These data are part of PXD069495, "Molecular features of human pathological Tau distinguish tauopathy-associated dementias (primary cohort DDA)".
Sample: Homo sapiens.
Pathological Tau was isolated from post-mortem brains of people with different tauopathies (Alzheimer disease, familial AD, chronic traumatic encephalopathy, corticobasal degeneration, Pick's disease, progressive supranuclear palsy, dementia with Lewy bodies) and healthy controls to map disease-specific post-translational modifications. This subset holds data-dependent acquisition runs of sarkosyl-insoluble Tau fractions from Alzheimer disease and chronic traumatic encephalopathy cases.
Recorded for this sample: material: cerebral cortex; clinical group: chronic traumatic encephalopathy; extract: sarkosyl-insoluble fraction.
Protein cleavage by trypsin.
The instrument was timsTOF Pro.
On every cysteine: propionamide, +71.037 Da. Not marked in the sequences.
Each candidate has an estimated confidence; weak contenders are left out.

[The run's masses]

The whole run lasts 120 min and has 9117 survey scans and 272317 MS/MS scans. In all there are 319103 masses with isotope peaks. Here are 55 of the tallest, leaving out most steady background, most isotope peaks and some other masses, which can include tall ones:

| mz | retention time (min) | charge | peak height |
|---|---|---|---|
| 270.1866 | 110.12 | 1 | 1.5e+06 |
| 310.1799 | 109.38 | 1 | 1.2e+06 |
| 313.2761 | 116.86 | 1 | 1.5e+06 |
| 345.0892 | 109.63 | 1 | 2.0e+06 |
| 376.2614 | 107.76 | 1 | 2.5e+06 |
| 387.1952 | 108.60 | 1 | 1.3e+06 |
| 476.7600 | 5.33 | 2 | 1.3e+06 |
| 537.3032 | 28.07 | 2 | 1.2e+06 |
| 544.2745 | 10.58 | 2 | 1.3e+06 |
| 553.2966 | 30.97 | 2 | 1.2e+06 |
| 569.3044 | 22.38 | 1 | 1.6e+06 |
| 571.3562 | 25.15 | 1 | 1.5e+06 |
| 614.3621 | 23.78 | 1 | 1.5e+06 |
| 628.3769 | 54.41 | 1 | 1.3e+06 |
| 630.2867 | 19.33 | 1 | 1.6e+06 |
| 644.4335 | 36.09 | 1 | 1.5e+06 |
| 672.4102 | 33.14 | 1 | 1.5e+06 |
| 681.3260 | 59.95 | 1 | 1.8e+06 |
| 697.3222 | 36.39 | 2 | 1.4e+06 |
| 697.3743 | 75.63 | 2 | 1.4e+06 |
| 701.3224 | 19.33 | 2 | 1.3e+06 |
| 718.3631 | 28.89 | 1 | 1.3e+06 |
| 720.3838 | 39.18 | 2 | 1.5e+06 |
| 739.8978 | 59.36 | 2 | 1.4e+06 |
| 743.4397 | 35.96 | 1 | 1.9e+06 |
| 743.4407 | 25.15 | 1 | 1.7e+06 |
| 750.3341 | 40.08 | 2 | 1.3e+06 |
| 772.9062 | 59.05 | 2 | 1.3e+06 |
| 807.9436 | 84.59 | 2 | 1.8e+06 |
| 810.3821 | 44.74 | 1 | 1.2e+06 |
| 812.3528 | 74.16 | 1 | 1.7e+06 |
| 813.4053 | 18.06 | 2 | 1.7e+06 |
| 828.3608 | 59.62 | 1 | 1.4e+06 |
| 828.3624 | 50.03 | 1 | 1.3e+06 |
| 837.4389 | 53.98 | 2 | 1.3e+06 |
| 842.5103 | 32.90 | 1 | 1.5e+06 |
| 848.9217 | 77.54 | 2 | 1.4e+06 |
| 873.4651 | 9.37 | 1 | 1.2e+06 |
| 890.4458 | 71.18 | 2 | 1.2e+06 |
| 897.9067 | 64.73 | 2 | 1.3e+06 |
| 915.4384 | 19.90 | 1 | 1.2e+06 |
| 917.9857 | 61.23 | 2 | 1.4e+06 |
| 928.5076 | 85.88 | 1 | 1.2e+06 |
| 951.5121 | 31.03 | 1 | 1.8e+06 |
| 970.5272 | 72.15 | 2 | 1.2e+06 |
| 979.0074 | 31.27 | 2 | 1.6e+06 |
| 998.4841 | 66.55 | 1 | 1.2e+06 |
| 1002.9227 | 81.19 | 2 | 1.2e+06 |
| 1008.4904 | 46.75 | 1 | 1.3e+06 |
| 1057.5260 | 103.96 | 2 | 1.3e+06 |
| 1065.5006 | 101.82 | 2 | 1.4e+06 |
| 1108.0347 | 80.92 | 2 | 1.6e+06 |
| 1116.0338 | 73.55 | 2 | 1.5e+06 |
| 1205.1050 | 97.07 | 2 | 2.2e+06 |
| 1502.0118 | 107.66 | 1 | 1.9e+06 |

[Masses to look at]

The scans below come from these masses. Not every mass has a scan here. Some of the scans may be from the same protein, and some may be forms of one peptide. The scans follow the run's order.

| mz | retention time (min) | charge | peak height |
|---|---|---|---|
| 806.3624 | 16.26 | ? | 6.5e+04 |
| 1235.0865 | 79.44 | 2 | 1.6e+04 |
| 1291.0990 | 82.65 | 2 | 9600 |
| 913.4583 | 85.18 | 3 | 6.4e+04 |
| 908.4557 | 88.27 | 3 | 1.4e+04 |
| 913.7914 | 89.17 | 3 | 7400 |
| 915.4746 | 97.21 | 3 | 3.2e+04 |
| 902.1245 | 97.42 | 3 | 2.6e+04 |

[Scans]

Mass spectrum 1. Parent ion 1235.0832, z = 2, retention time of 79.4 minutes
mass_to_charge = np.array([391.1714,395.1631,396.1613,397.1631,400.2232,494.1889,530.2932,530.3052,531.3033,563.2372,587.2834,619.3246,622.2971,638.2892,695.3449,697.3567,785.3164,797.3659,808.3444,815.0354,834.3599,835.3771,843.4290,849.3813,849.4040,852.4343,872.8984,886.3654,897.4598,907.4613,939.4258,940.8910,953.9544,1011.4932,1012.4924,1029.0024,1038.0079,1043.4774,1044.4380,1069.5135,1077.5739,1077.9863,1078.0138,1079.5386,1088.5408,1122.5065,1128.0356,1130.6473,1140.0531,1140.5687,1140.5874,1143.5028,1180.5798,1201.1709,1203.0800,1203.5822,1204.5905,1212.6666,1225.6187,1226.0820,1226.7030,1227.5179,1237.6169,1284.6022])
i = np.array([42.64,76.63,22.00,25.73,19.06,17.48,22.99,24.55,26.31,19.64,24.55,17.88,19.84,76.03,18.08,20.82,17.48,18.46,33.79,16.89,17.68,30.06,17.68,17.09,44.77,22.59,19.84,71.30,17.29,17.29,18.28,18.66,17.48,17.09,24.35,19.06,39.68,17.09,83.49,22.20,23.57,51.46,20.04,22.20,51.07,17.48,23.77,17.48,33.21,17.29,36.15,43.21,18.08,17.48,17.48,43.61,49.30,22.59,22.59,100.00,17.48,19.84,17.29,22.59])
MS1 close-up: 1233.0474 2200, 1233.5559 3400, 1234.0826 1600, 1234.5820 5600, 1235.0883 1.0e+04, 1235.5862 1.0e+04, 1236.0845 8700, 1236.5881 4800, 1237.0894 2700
Interpretation: LTTPTYGDLNHLVSATM[Oxidation]SGVTTC (0.85); else something unlisted (0.15)
Source protein: Tubulin beta-2A chain (TUBB2A, Q13885) (or a close relative)
Fragment ions: 395.16 y(3) | 638.29 y(6) | 785.32 y(7) | 849.40 b(8) | 886.37 y(8) | 907.46 b(17)-H2O++ | 1029.00 b(20)-H2O++ | 1038.01 b(20)++ | 1044.44 y(10) | 1079.54 b(21)-H2O++ | 1088.54 b(21)++ | 1128.04 y(21)++ | 1143.50 y(11) | 1226.08 precursor-H2O++

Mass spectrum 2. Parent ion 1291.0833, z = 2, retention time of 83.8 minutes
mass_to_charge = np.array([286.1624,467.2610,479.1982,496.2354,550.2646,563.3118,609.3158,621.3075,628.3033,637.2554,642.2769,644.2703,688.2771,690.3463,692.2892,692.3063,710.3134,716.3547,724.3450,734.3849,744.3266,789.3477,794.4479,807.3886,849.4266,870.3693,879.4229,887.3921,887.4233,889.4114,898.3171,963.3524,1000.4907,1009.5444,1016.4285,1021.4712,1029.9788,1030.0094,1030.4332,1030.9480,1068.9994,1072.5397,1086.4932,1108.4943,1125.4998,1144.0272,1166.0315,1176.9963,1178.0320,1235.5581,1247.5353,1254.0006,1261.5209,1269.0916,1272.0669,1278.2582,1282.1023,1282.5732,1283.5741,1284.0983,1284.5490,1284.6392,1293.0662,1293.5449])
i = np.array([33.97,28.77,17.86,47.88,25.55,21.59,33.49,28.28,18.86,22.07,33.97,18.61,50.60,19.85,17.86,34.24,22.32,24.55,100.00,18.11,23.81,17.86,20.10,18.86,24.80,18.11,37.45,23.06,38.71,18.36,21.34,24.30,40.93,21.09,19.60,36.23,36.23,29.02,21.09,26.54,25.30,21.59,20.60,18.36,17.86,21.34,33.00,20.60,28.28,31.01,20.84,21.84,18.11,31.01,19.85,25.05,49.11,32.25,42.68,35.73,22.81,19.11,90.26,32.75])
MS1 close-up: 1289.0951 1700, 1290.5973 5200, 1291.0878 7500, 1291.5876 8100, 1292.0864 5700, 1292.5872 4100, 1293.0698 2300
Interpretation: VENTDETYSIDNEALYDICFR (0.80); else something unlisted (0.20)
Source protein: Tubulin beta-2A chain (TUBB2A, Q13885), if the peptide is right
Fragment ions: 496.24 y(3) | 609.32 y(4) | 688.28 b(6) | 724.35 y(5) | 870.37 y(6)-NH3 | 1000.49 y(7) | 1282.57 precursor-NH3++

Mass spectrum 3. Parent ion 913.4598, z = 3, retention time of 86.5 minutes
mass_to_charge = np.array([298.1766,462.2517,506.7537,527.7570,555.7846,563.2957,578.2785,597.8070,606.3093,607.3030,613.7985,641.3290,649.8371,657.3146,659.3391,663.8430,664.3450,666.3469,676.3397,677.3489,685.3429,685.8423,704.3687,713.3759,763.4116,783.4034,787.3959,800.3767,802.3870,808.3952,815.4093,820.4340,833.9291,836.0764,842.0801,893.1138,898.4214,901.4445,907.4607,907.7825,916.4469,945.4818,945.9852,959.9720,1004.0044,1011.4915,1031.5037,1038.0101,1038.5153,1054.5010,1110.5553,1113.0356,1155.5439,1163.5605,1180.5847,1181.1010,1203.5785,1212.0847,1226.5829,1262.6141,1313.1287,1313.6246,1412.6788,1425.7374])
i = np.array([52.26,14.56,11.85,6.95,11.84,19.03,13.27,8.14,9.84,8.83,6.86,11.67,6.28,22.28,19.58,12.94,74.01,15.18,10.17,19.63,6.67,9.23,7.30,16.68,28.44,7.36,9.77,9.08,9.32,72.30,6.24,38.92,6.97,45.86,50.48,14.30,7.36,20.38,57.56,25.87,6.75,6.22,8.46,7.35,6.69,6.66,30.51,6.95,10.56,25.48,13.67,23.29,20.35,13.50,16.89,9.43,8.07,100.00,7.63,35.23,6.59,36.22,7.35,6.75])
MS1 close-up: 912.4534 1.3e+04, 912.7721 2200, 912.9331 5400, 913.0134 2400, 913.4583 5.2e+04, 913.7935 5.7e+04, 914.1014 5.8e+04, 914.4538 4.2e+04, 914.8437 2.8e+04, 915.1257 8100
Compared with scan 1, the neutral mass is about 269.21 Da heavier. The peaks in common include that scan's b(20)++. Shifted by that mass, divided by the ion's charge: that scan's y(7) to 1054.50 (y(9) here), y(10) to 1313.62 (y(12) here), y(11) to 1412.68 (y(13) here), y(21)++ to 1262.61 (y(23)++ here).
Interpretation: LTTPTYGDLNHLVSATM[Oxidation]SGVTTCLR (0.99)
Source protein: Tubulin beta-2A chain (TUBB2A, Q13885) (or a close relative)
Fragment ions: 298.18 b(3)-H2O | 462.25 y(3) | 527.76 y(9)++ | 563.30 y(4) | 578.28 y(10)++ | 607.30 b(11)++ | 613.80 y(11)++ | 657.31 y(12)++ | 659.34 b(6)-H2O | 663.84 b(12)++ | 664.35 y(5) | 677.35 b(6) | 704.37 b(13)-H2O++ | 713.38 b(13)++ | 763.41 y(6) | 783.40 b(15)-H2O++ | 808.40 y(22)+++ | 820.43 y(7) | 833.93 b(16)-H2O++ | 842.08 y(23)+++ | 907.46 y(8) | 907.78 precursor-NH3+++ | 916.45 b(17)++ | 945.48 y(17)++ | 945.99 y(17)++ isotope | 959.97 b(18)++ | 1031.50 y(19)++ | 1038.01 b(20)++ | 1038.52 b(20)++ isotope | 1054.50 y(9) | 1113.04 y(20)++ | 1155.54 y(10) | 1163.56 y(21)++ | 1203.58 y(22)-NH3++ | 1212.08 y(22)++ | 1226.58 y(11) | 1262.61 y(23)++ | 1313.13 y(24)++ | 1313.62 y(12) | 1412.68 y(13) | 1425.74 b(13)

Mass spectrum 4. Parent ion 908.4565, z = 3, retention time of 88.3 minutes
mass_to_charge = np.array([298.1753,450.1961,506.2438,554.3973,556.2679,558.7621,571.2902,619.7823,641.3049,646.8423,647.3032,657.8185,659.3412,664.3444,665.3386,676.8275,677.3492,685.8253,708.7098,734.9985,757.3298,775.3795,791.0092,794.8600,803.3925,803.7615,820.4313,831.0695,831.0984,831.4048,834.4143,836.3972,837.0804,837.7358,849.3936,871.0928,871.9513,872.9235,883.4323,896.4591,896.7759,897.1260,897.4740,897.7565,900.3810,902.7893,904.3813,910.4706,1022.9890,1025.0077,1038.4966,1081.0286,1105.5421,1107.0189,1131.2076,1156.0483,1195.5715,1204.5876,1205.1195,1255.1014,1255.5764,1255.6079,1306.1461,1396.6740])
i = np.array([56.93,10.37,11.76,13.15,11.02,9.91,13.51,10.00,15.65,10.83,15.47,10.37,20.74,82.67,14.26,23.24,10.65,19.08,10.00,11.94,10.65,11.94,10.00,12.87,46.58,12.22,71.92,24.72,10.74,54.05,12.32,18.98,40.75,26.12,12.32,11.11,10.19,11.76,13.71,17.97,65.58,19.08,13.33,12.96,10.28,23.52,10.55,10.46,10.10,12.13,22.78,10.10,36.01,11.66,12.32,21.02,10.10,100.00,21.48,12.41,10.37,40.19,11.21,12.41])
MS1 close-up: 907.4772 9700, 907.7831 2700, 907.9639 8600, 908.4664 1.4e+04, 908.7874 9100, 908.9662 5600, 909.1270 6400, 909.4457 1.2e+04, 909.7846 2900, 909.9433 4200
Compared with scan 3, this peptide measures about 15.01 Da lighter. Shared peaks include scan 3's b(6), y(5) and y(7). Moved by the same mass, divided by the ion's charge: scan 3's y(20)++ to 1105.54, y(21)++ to 1156.05, y(22)++ to 1204.59, y(23)++ to 1255.10.
Interpretation: LTTPTYGDLN[Deamidated]HLVSATMSGVTTCLR (0.80); else something unlisted (0.20)
Source protein: Tubulin beta-2A chain (TUBB2A, Q13885) (or a close relative), if the peptide is right
Fragment ions: 298.18 b(3)-H2O | 647.30 int. PTYGDL | 659.34 b(6)-H2O | 664.34 y(5) | 677.35 b(6) | 803.39 y(7)-NH3 | 820.43 y(7) | 834.41 b(16)-H2O++ | 849.39 b(8) | 872.92 y(16)-NH3++ | 902.79 precursor-NH3+++ | 1038.50 y(9) | 1081.03 b(21)++ | 1105.54 y(20)++ | 1156.05 y(21)++ | 1195.57 y(22)-H2O++ | 1204.59 y(22)++ | 1255.10 y(23)++ | 1396.67 y(13)

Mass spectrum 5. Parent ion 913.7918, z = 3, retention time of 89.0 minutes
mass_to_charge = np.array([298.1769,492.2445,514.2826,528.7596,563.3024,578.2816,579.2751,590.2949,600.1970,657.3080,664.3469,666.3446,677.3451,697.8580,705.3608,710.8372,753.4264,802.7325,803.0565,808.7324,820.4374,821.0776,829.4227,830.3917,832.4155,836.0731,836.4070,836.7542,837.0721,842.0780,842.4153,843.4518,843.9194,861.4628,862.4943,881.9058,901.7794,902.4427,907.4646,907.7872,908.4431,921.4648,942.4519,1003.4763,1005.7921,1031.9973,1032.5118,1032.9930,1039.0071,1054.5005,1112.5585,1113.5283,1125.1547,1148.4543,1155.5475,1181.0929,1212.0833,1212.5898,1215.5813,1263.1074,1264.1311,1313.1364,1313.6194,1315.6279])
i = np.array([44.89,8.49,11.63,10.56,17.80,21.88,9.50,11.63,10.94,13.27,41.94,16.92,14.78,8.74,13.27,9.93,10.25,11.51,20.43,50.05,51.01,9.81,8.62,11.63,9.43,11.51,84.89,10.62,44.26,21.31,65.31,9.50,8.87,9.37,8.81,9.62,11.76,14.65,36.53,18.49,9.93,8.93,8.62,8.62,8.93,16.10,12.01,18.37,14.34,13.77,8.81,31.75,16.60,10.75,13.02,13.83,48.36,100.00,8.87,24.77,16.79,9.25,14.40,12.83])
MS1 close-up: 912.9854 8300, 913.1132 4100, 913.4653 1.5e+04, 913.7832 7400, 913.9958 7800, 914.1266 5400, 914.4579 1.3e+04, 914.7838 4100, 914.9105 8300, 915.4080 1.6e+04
Relative to scan 3, this peptide measures about 1.00 Da heavier. Recurring here: that scan's y(5), y(7), y(8), y(9), y(10), y(10)++, y(12) and y(12)++. Shifted by that mass, divided by the ion's charge: scan 3's y(19)++ to 1032.00, y(20)++ to 1113.53, y(22)++ to 1212.59, y(23)++ to 1263.11.
Interpretation: LTTPTYGDLN[Deamidated]HLVSATM[Oxidation]SGVTTCLR (0.75); else something unlisted (0.25)
Source protein: Tubulin beta-2A chain (TUBB2A, Q13885) (or a close relative), if the peptide is right
Fragment ions: 298.18 b(3)-H2O | 514.28 b(5) | 563.30 y(4) | 578.28 y(10)++ | 657.31 y(12)++ | 664.35 y(5) | 677.35 b(6) | 705.36 b(13)-NH3++ | 820.44 y(7) | 907.46 y(8) | 907.79 precursor-H2O+++ | 908.44 b(17)-NH3++ | 1003.48 y(18)++ | 1032.00 y(19)++ | 1054.50 y(9) | 1113.53 y(20)++ | 1155.55 y(10) | 1212.59 y(22)++ | 1263.11 y(23)++ | 1313.62 y(12)

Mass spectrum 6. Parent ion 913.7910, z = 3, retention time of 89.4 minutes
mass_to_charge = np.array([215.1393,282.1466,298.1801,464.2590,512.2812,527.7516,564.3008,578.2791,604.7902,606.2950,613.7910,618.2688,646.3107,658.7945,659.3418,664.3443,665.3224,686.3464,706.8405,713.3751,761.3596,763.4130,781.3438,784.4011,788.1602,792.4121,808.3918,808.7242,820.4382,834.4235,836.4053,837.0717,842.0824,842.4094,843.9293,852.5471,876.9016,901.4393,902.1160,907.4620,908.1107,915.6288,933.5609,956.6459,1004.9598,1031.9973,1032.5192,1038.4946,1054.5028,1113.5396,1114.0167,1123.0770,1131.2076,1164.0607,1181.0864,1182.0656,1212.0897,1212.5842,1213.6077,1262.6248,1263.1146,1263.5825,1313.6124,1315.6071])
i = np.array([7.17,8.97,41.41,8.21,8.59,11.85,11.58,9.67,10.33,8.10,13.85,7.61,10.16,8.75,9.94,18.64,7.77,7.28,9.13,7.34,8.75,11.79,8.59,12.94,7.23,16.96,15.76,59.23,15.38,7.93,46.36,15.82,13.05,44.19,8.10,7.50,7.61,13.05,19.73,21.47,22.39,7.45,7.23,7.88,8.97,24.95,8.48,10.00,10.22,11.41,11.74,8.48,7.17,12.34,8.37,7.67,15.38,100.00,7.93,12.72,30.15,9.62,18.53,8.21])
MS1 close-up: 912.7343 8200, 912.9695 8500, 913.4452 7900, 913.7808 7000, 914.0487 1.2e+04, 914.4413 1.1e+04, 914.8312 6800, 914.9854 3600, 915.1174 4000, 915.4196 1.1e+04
Against scan 3, this peptide measures about 0.99 Da heavier. The peaks in common include scan 3's y(6), y(7), y(8), y(9), y(9)++, y(10)++, y(11)++ and y(12). Shifted by that mass, divided by the ion's charge: that scan's b(20)++ to 1038.49, y(19)++ to 1032.00, y(20)++ to 1113.54, y(21)++ to 1164.06, y(22)++ to 1212.58.
Interpretation: LTTPTYGDLN[Deamidated]HLVSATM[Oxidation]SGVTTCLR (0.85); else something unlisted (0.15)
Source protein: Tubulin beta-2A chain (TUBB2A, Q13885) (or a close relative)
Fragment ions: 215.14 b(2) | 282.15 y(4)++ | 298.18 b(3)-H2O | 527.75 y(9)++ | 578.28 y(10)++ | 604.79 y(11)-H2O++ | 613.79 y(11)++ | 659.34 b(6)-H2O | 664.34 y(5) | 706.84 y(13)++ | 763.41 y(6) | 784.40 b(15)-NH3++ | 808.72 y(22)+++ | 820.44 y(7) | 834.42 b(16)-H2O++ | 842.41 y(23)+++ | 907.46 y(8) | 908.11 precursor-NH3+++ | 1032.00 y(19)++ | 1038.49 b(20)++ | 1054.50 y(9) | 1113.54 y(20)++ | 1164.06 y(21)++ | 1212.58 y(22)++ | 1263.11 y(23)++ | 1313.61 y(12)

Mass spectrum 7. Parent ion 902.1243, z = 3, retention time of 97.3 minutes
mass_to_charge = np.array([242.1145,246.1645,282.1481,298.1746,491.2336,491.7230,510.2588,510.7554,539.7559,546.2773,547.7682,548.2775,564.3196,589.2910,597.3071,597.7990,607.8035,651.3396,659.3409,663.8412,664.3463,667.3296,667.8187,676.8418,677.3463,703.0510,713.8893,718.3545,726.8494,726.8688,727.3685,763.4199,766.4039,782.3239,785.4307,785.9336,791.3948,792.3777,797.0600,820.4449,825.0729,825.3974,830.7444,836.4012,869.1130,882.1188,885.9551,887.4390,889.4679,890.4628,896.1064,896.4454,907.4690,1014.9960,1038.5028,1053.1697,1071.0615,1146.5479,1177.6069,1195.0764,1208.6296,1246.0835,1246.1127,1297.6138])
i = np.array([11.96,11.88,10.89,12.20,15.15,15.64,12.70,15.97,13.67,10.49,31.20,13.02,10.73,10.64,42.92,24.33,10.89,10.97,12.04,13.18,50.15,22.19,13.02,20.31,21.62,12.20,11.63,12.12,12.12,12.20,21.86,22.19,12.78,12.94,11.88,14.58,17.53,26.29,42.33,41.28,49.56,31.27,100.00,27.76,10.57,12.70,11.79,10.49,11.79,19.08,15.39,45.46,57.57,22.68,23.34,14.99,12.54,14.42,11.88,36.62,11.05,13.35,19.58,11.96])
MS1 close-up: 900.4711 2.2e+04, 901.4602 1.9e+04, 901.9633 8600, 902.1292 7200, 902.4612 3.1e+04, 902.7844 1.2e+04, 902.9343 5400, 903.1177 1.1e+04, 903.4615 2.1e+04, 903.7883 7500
Interpretation: LTTPTYGD[Dehydrated]LNHLVSATMSGVTTCLR (0.15); else LTTPTYGDLNHLVSAT[Dehydrated]MSGVTTCLR (0.10); else LTTPTYGDLNHLVS[Dehydrated]ATMSGVTTCLR (0.05); else LTTPT[Dehydrated]YGDLNHLVSATMSGVTTCLR (0.05); else something unlisted (0.65)
Source protein: Tubulin beta-2A chain (TUBB2A, Q13885) (or a close relative), if the peptide is right
Fragment ions (best match): 282.15 y(4)++ | 298.17 b(3)-H2O | 510.76 y(9)-H2O++ | 546.28 y(4)-NH3 | 589.29 b(11)-H2O++ | 659.34 b(6)-H2O | 664.35 y(5) | 677.35 b(6) | 763.42 y(6) | 797.06 y(22)+++ | 820.44 y(7) | 825.40 b(16)-NH3++ | 889.47 y(8)-H2O | 896.11 precursor-H2O+++ | 896.45 precursor-NH3+++ | 907.47 y(8) | 1038.50 y(9) | 1146.55 y(21)++ | 1195.08 y(22)++ | 1297.61 y(12)

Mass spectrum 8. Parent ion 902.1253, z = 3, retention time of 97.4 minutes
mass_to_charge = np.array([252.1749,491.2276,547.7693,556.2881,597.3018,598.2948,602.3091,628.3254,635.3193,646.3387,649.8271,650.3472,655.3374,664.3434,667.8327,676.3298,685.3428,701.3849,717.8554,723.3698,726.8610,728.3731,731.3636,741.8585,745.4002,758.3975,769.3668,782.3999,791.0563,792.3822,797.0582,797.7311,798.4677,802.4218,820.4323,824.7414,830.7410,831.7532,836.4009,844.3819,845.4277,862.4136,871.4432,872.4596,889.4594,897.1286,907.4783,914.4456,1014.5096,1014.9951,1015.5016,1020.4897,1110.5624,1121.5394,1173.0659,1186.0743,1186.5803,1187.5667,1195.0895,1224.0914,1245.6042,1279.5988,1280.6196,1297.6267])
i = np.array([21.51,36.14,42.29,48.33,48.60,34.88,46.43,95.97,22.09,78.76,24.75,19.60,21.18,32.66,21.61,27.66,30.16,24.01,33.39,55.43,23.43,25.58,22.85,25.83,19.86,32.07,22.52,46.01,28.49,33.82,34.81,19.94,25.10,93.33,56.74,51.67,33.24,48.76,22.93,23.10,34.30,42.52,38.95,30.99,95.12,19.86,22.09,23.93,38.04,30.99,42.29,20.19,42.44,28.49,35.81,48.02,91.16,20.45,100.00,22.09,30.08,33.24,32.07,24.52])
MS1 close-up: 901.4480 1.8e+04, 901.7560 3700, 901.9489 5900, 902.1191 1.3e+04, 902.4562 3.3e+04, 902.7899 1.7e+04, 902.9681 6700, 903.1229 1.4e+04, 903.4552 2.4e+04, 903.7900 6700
Interpretation: none found

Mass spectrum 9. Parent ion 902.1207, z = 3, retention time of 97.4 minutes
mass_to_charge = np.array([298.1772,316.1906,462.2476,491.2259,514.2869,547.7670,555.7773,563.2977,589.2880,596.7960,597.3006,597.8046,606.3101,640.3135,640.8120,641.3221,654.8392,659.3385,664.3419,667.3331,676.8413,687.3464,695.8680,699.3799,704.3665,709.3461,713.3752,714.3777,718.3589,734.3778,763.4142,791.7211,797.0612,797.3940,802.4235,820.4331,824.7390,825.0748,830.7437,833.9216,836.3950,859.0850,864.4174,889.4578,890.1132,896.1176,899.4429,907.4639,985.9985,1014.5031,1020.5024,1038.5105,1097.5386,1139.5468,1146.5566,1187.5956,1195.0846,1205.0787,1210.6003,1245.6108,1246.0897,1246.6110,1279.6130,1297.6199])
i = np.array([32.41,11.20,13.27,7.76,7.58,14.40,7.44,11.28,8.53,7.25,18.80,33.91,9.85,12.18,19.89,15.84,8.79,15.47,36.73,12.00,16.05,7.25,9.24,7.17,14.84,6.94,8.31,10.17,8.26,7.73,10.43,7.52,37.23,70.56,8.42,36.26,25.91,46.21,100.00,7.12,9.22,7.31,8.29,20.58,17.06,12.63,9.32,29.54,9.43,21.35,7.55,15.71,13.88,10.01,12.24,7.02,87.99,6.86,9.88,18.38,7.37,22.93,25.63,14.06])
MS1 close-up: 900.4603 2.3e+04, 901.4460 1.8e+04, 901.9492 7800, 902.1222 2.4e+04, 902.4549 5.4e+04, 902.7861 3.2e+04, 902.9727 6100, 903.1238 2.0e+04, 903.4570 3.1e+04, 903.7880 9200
Compared with scan 3, this peptide measures about 34.02 Da lighter. The peaks in common include that scan's y(3), y(4), y(5), y(6), y(7) and y(8). Moved by the same mass, divided by the ion's charge: scan 3's b(17)++ to 899.44, y(19)++ to 1014.50, y(21)++ to 1146.56, y(22)++ to 1195.08, y(22)+++ to 797.06.
Interpretation: LTTPTYGD[Dehydrated]LNHLVSATMSGVTTCLR (0.75); else LTTPTYGDLNHLVS[Dehydrated]ATMSGVTTCLR (0.05); else something unlisted (0.20)
Source protein: Tubulin beta-2A chain (TUBB2A, Q13885) (or a close relative), if the peptide is right
Fragment ions (best match): 298.18 b(3)-H2O | 316.19 b(3) | 462.25 y(3) | 514.29 b(5) | 563.30 y(4) | 589.29 b(11)-H2O++ | 596.80 y(11)-H2O++ | 640.31 y(12)-H2O++ | 640.81 y(12)-NH3++ | 654.84 b(12)++ | 659.34 b(6)-H2O | 664.34 y(5) | 704.37 b(13)++ | 734.38 b(7) | 763.41 y(6) | 797.06 y(22)+++ | 797.39 y(22)+++ isotope | 802.42 y(7)-H2O | 820.43 y(7) | 830.74 y(23)+++ | 833.92 b(16)++ | 889.46 y(8)-H2O | 896.12 precursor-H2O+++ | 899.44 b(17)++ | 907.46 y(8) | 986.00 y(18)++ | 1014.50 y(19)++ | 1020.50 y(9)-H2O | 1038.51 y(9) | 1139.55 y(10) | 1146.56 y(21)++ | 1195.08 y(22)++ | 1210.60 y(11) | 1245.61 y(23)++ | 1279.61 y(12)-H2O | 1297.62 y(12)

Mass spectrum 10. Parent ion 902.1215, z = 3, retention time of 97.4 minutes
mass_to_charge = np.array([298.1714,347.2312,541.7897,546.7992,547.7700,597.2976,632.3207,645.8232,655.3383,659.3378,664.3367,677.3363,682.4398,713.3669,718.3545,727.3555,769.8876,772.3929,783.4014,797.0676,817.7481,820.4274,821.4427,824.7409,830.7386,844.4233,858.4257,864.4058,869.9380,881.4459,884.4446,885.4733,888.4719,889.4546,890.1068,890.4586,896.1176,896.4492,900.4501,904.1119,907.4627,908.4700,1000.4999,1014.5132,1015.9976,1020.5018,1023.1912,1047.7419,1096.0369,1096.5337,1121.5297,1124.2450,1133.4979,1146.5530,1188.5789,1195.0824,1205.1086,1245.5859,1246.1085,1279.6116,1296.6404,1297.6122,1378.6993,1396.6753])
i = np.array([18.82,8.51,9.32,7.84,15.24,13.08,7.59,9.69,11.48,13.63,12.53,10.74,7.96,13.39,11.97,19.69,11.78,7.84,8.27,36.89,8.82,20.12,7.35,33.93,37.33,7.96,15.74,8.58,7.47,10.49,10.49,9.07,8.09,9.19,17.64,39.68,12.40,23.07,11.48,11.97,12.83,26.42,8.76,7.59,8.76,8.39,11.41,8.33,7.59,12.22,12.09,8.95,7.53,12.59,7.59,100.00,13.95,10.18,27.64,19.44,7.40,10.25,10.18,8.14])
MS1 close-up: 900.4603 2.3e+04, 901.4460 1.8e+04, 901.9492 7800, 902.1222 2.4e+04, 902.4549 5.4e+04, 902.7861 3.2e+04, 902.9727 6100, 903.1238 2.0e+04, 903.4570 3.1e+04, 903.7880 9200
Interpretation: no reliable match

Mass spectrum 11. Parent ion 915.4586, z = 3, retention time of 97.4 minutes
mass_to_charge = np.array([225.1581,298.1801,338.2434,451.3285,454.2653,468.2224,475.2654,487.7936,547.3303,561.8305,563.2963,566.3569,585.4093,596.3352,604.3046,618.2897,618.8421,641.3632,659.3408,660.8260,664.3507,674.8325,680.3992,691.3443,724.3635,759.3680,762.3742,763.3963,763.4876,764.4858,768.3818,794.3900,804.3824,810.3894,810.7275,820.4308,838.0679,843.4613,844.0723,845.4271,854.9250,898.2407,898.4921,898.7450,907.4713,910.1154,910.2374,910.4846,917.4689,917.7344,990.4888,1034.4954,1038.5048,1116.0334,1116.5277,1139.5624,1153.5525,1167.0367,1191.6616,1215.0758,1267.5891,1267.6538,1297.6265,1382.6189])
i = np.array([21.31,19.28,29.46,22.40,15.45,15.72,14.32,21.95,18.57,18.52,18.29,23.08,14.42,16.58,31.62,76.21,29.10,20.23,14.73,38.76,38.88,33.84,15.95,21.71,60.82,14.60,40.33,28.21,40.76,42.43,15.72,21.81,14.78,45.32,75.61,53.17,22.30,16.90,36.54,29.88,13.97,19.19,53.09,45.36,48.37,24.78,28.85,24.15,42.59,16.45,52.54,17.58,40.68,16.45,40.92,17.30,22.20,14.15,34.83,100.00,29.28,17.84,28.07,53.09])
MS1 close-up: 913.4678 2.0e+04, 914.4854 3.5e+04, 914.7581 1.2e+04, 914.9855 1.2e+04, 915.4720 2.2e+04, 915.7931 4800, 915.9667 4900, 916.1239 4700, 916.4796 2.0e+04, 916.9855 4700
Relative to scan 3, this peptide measures about 6.00 Da heavier. Shared peaks include that scan's y(4), y(5), y(7) and y(8). Shifted by that mass, divided by the ion's charge: that scan's y(19)++ to 1034.50, y(20)++ to 1116.03, y(22)++ to 1215.08, y(22)+++ to 810.39, y(23)+++ to 844.07.
Interpretation: LTTPTYGDLNHLVSATMSGVTTCLR, carrying a sodium ion in place of a proton (+21.982 Da) at an undetermined site (0.90)
Source protein: Tubulin beta-2A chain (TUBB2A, Q13885) (or a close relative)
Fragment ions: 298.18 b(3)-H2O | 563.30 y(4) | 618.29 b(11)++ | 659.34 b(6)-H2O | 664.35 y(5) | 674.83 b(12)++ | 724.36 b(13)++ | 759.37 b(14)-NH3++ | 794.39 b(15)-H2O++ | 810.39 y(22)+++ | 810.73 y(22)+++ isotope | 820.43 y(7) | 844.07 y(23)+++ | 907.47 y(8) | 1034.50 y(19)++ | 1038.50 y(9) | 1116.03 y(20)++ | 1116.53 y(20)++ isotope | 1139.56 y(10) | 1215.08 y(22)++ | 1297.63 y(12)

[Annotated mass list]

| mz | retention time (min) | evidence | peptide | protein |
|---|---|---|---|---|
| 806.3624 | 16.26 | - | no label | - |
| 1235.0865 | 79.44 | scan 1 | LTTPTYGDLNHLVSATM[Oxidation]SGVTTC | TUBB2A (or a close relative) |
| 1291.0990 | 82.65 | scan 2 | VENTDETYSIDNEALYDICFR (uncertain) | TUBB2A, if the peptide is right |
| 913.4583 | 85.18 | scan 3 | LTTPTYGDLNHLVSATM[Oxidation]SGVTTCLR | TUBB2A (or a close relative) |
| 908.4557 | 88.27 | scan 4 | LTTPTYGDLN[Deamidated]HLVSATMSGVTTCLR (uncertain) | TUBB2A (or a close relative), if the peptide is right |
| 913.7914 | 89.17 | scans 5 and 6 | LTTPTYGDLN[Deamidated]HLVSATM[Oxidation]SGVTTCLR | TUBB2A (or a close relative) |
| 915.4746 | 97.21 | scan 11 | LTTPTYGDLNHLVSATMSGVTTCLR, carrying a sodium ion in place of a proton (+21.982 Da) at an undetermined site | TUBB2A (or a close relative) |
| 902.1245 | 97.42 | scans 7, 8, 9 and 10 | LTTPTYGD[Dehydrated]LNHLVSATMSGVTTCLR (uncertain) | TUBB2A (or a close relative), if the peptide is right |

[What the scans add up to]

- Scans 1, 3, 6 and 11: 2 peptides of Tubulin beta-2A chain (TUBB2A, Q13885). These scans cover residues 217-241 of its 445 residues. Each could also come from a close relative. Scans 2, 4, 5, 7 and 9 may belong here too.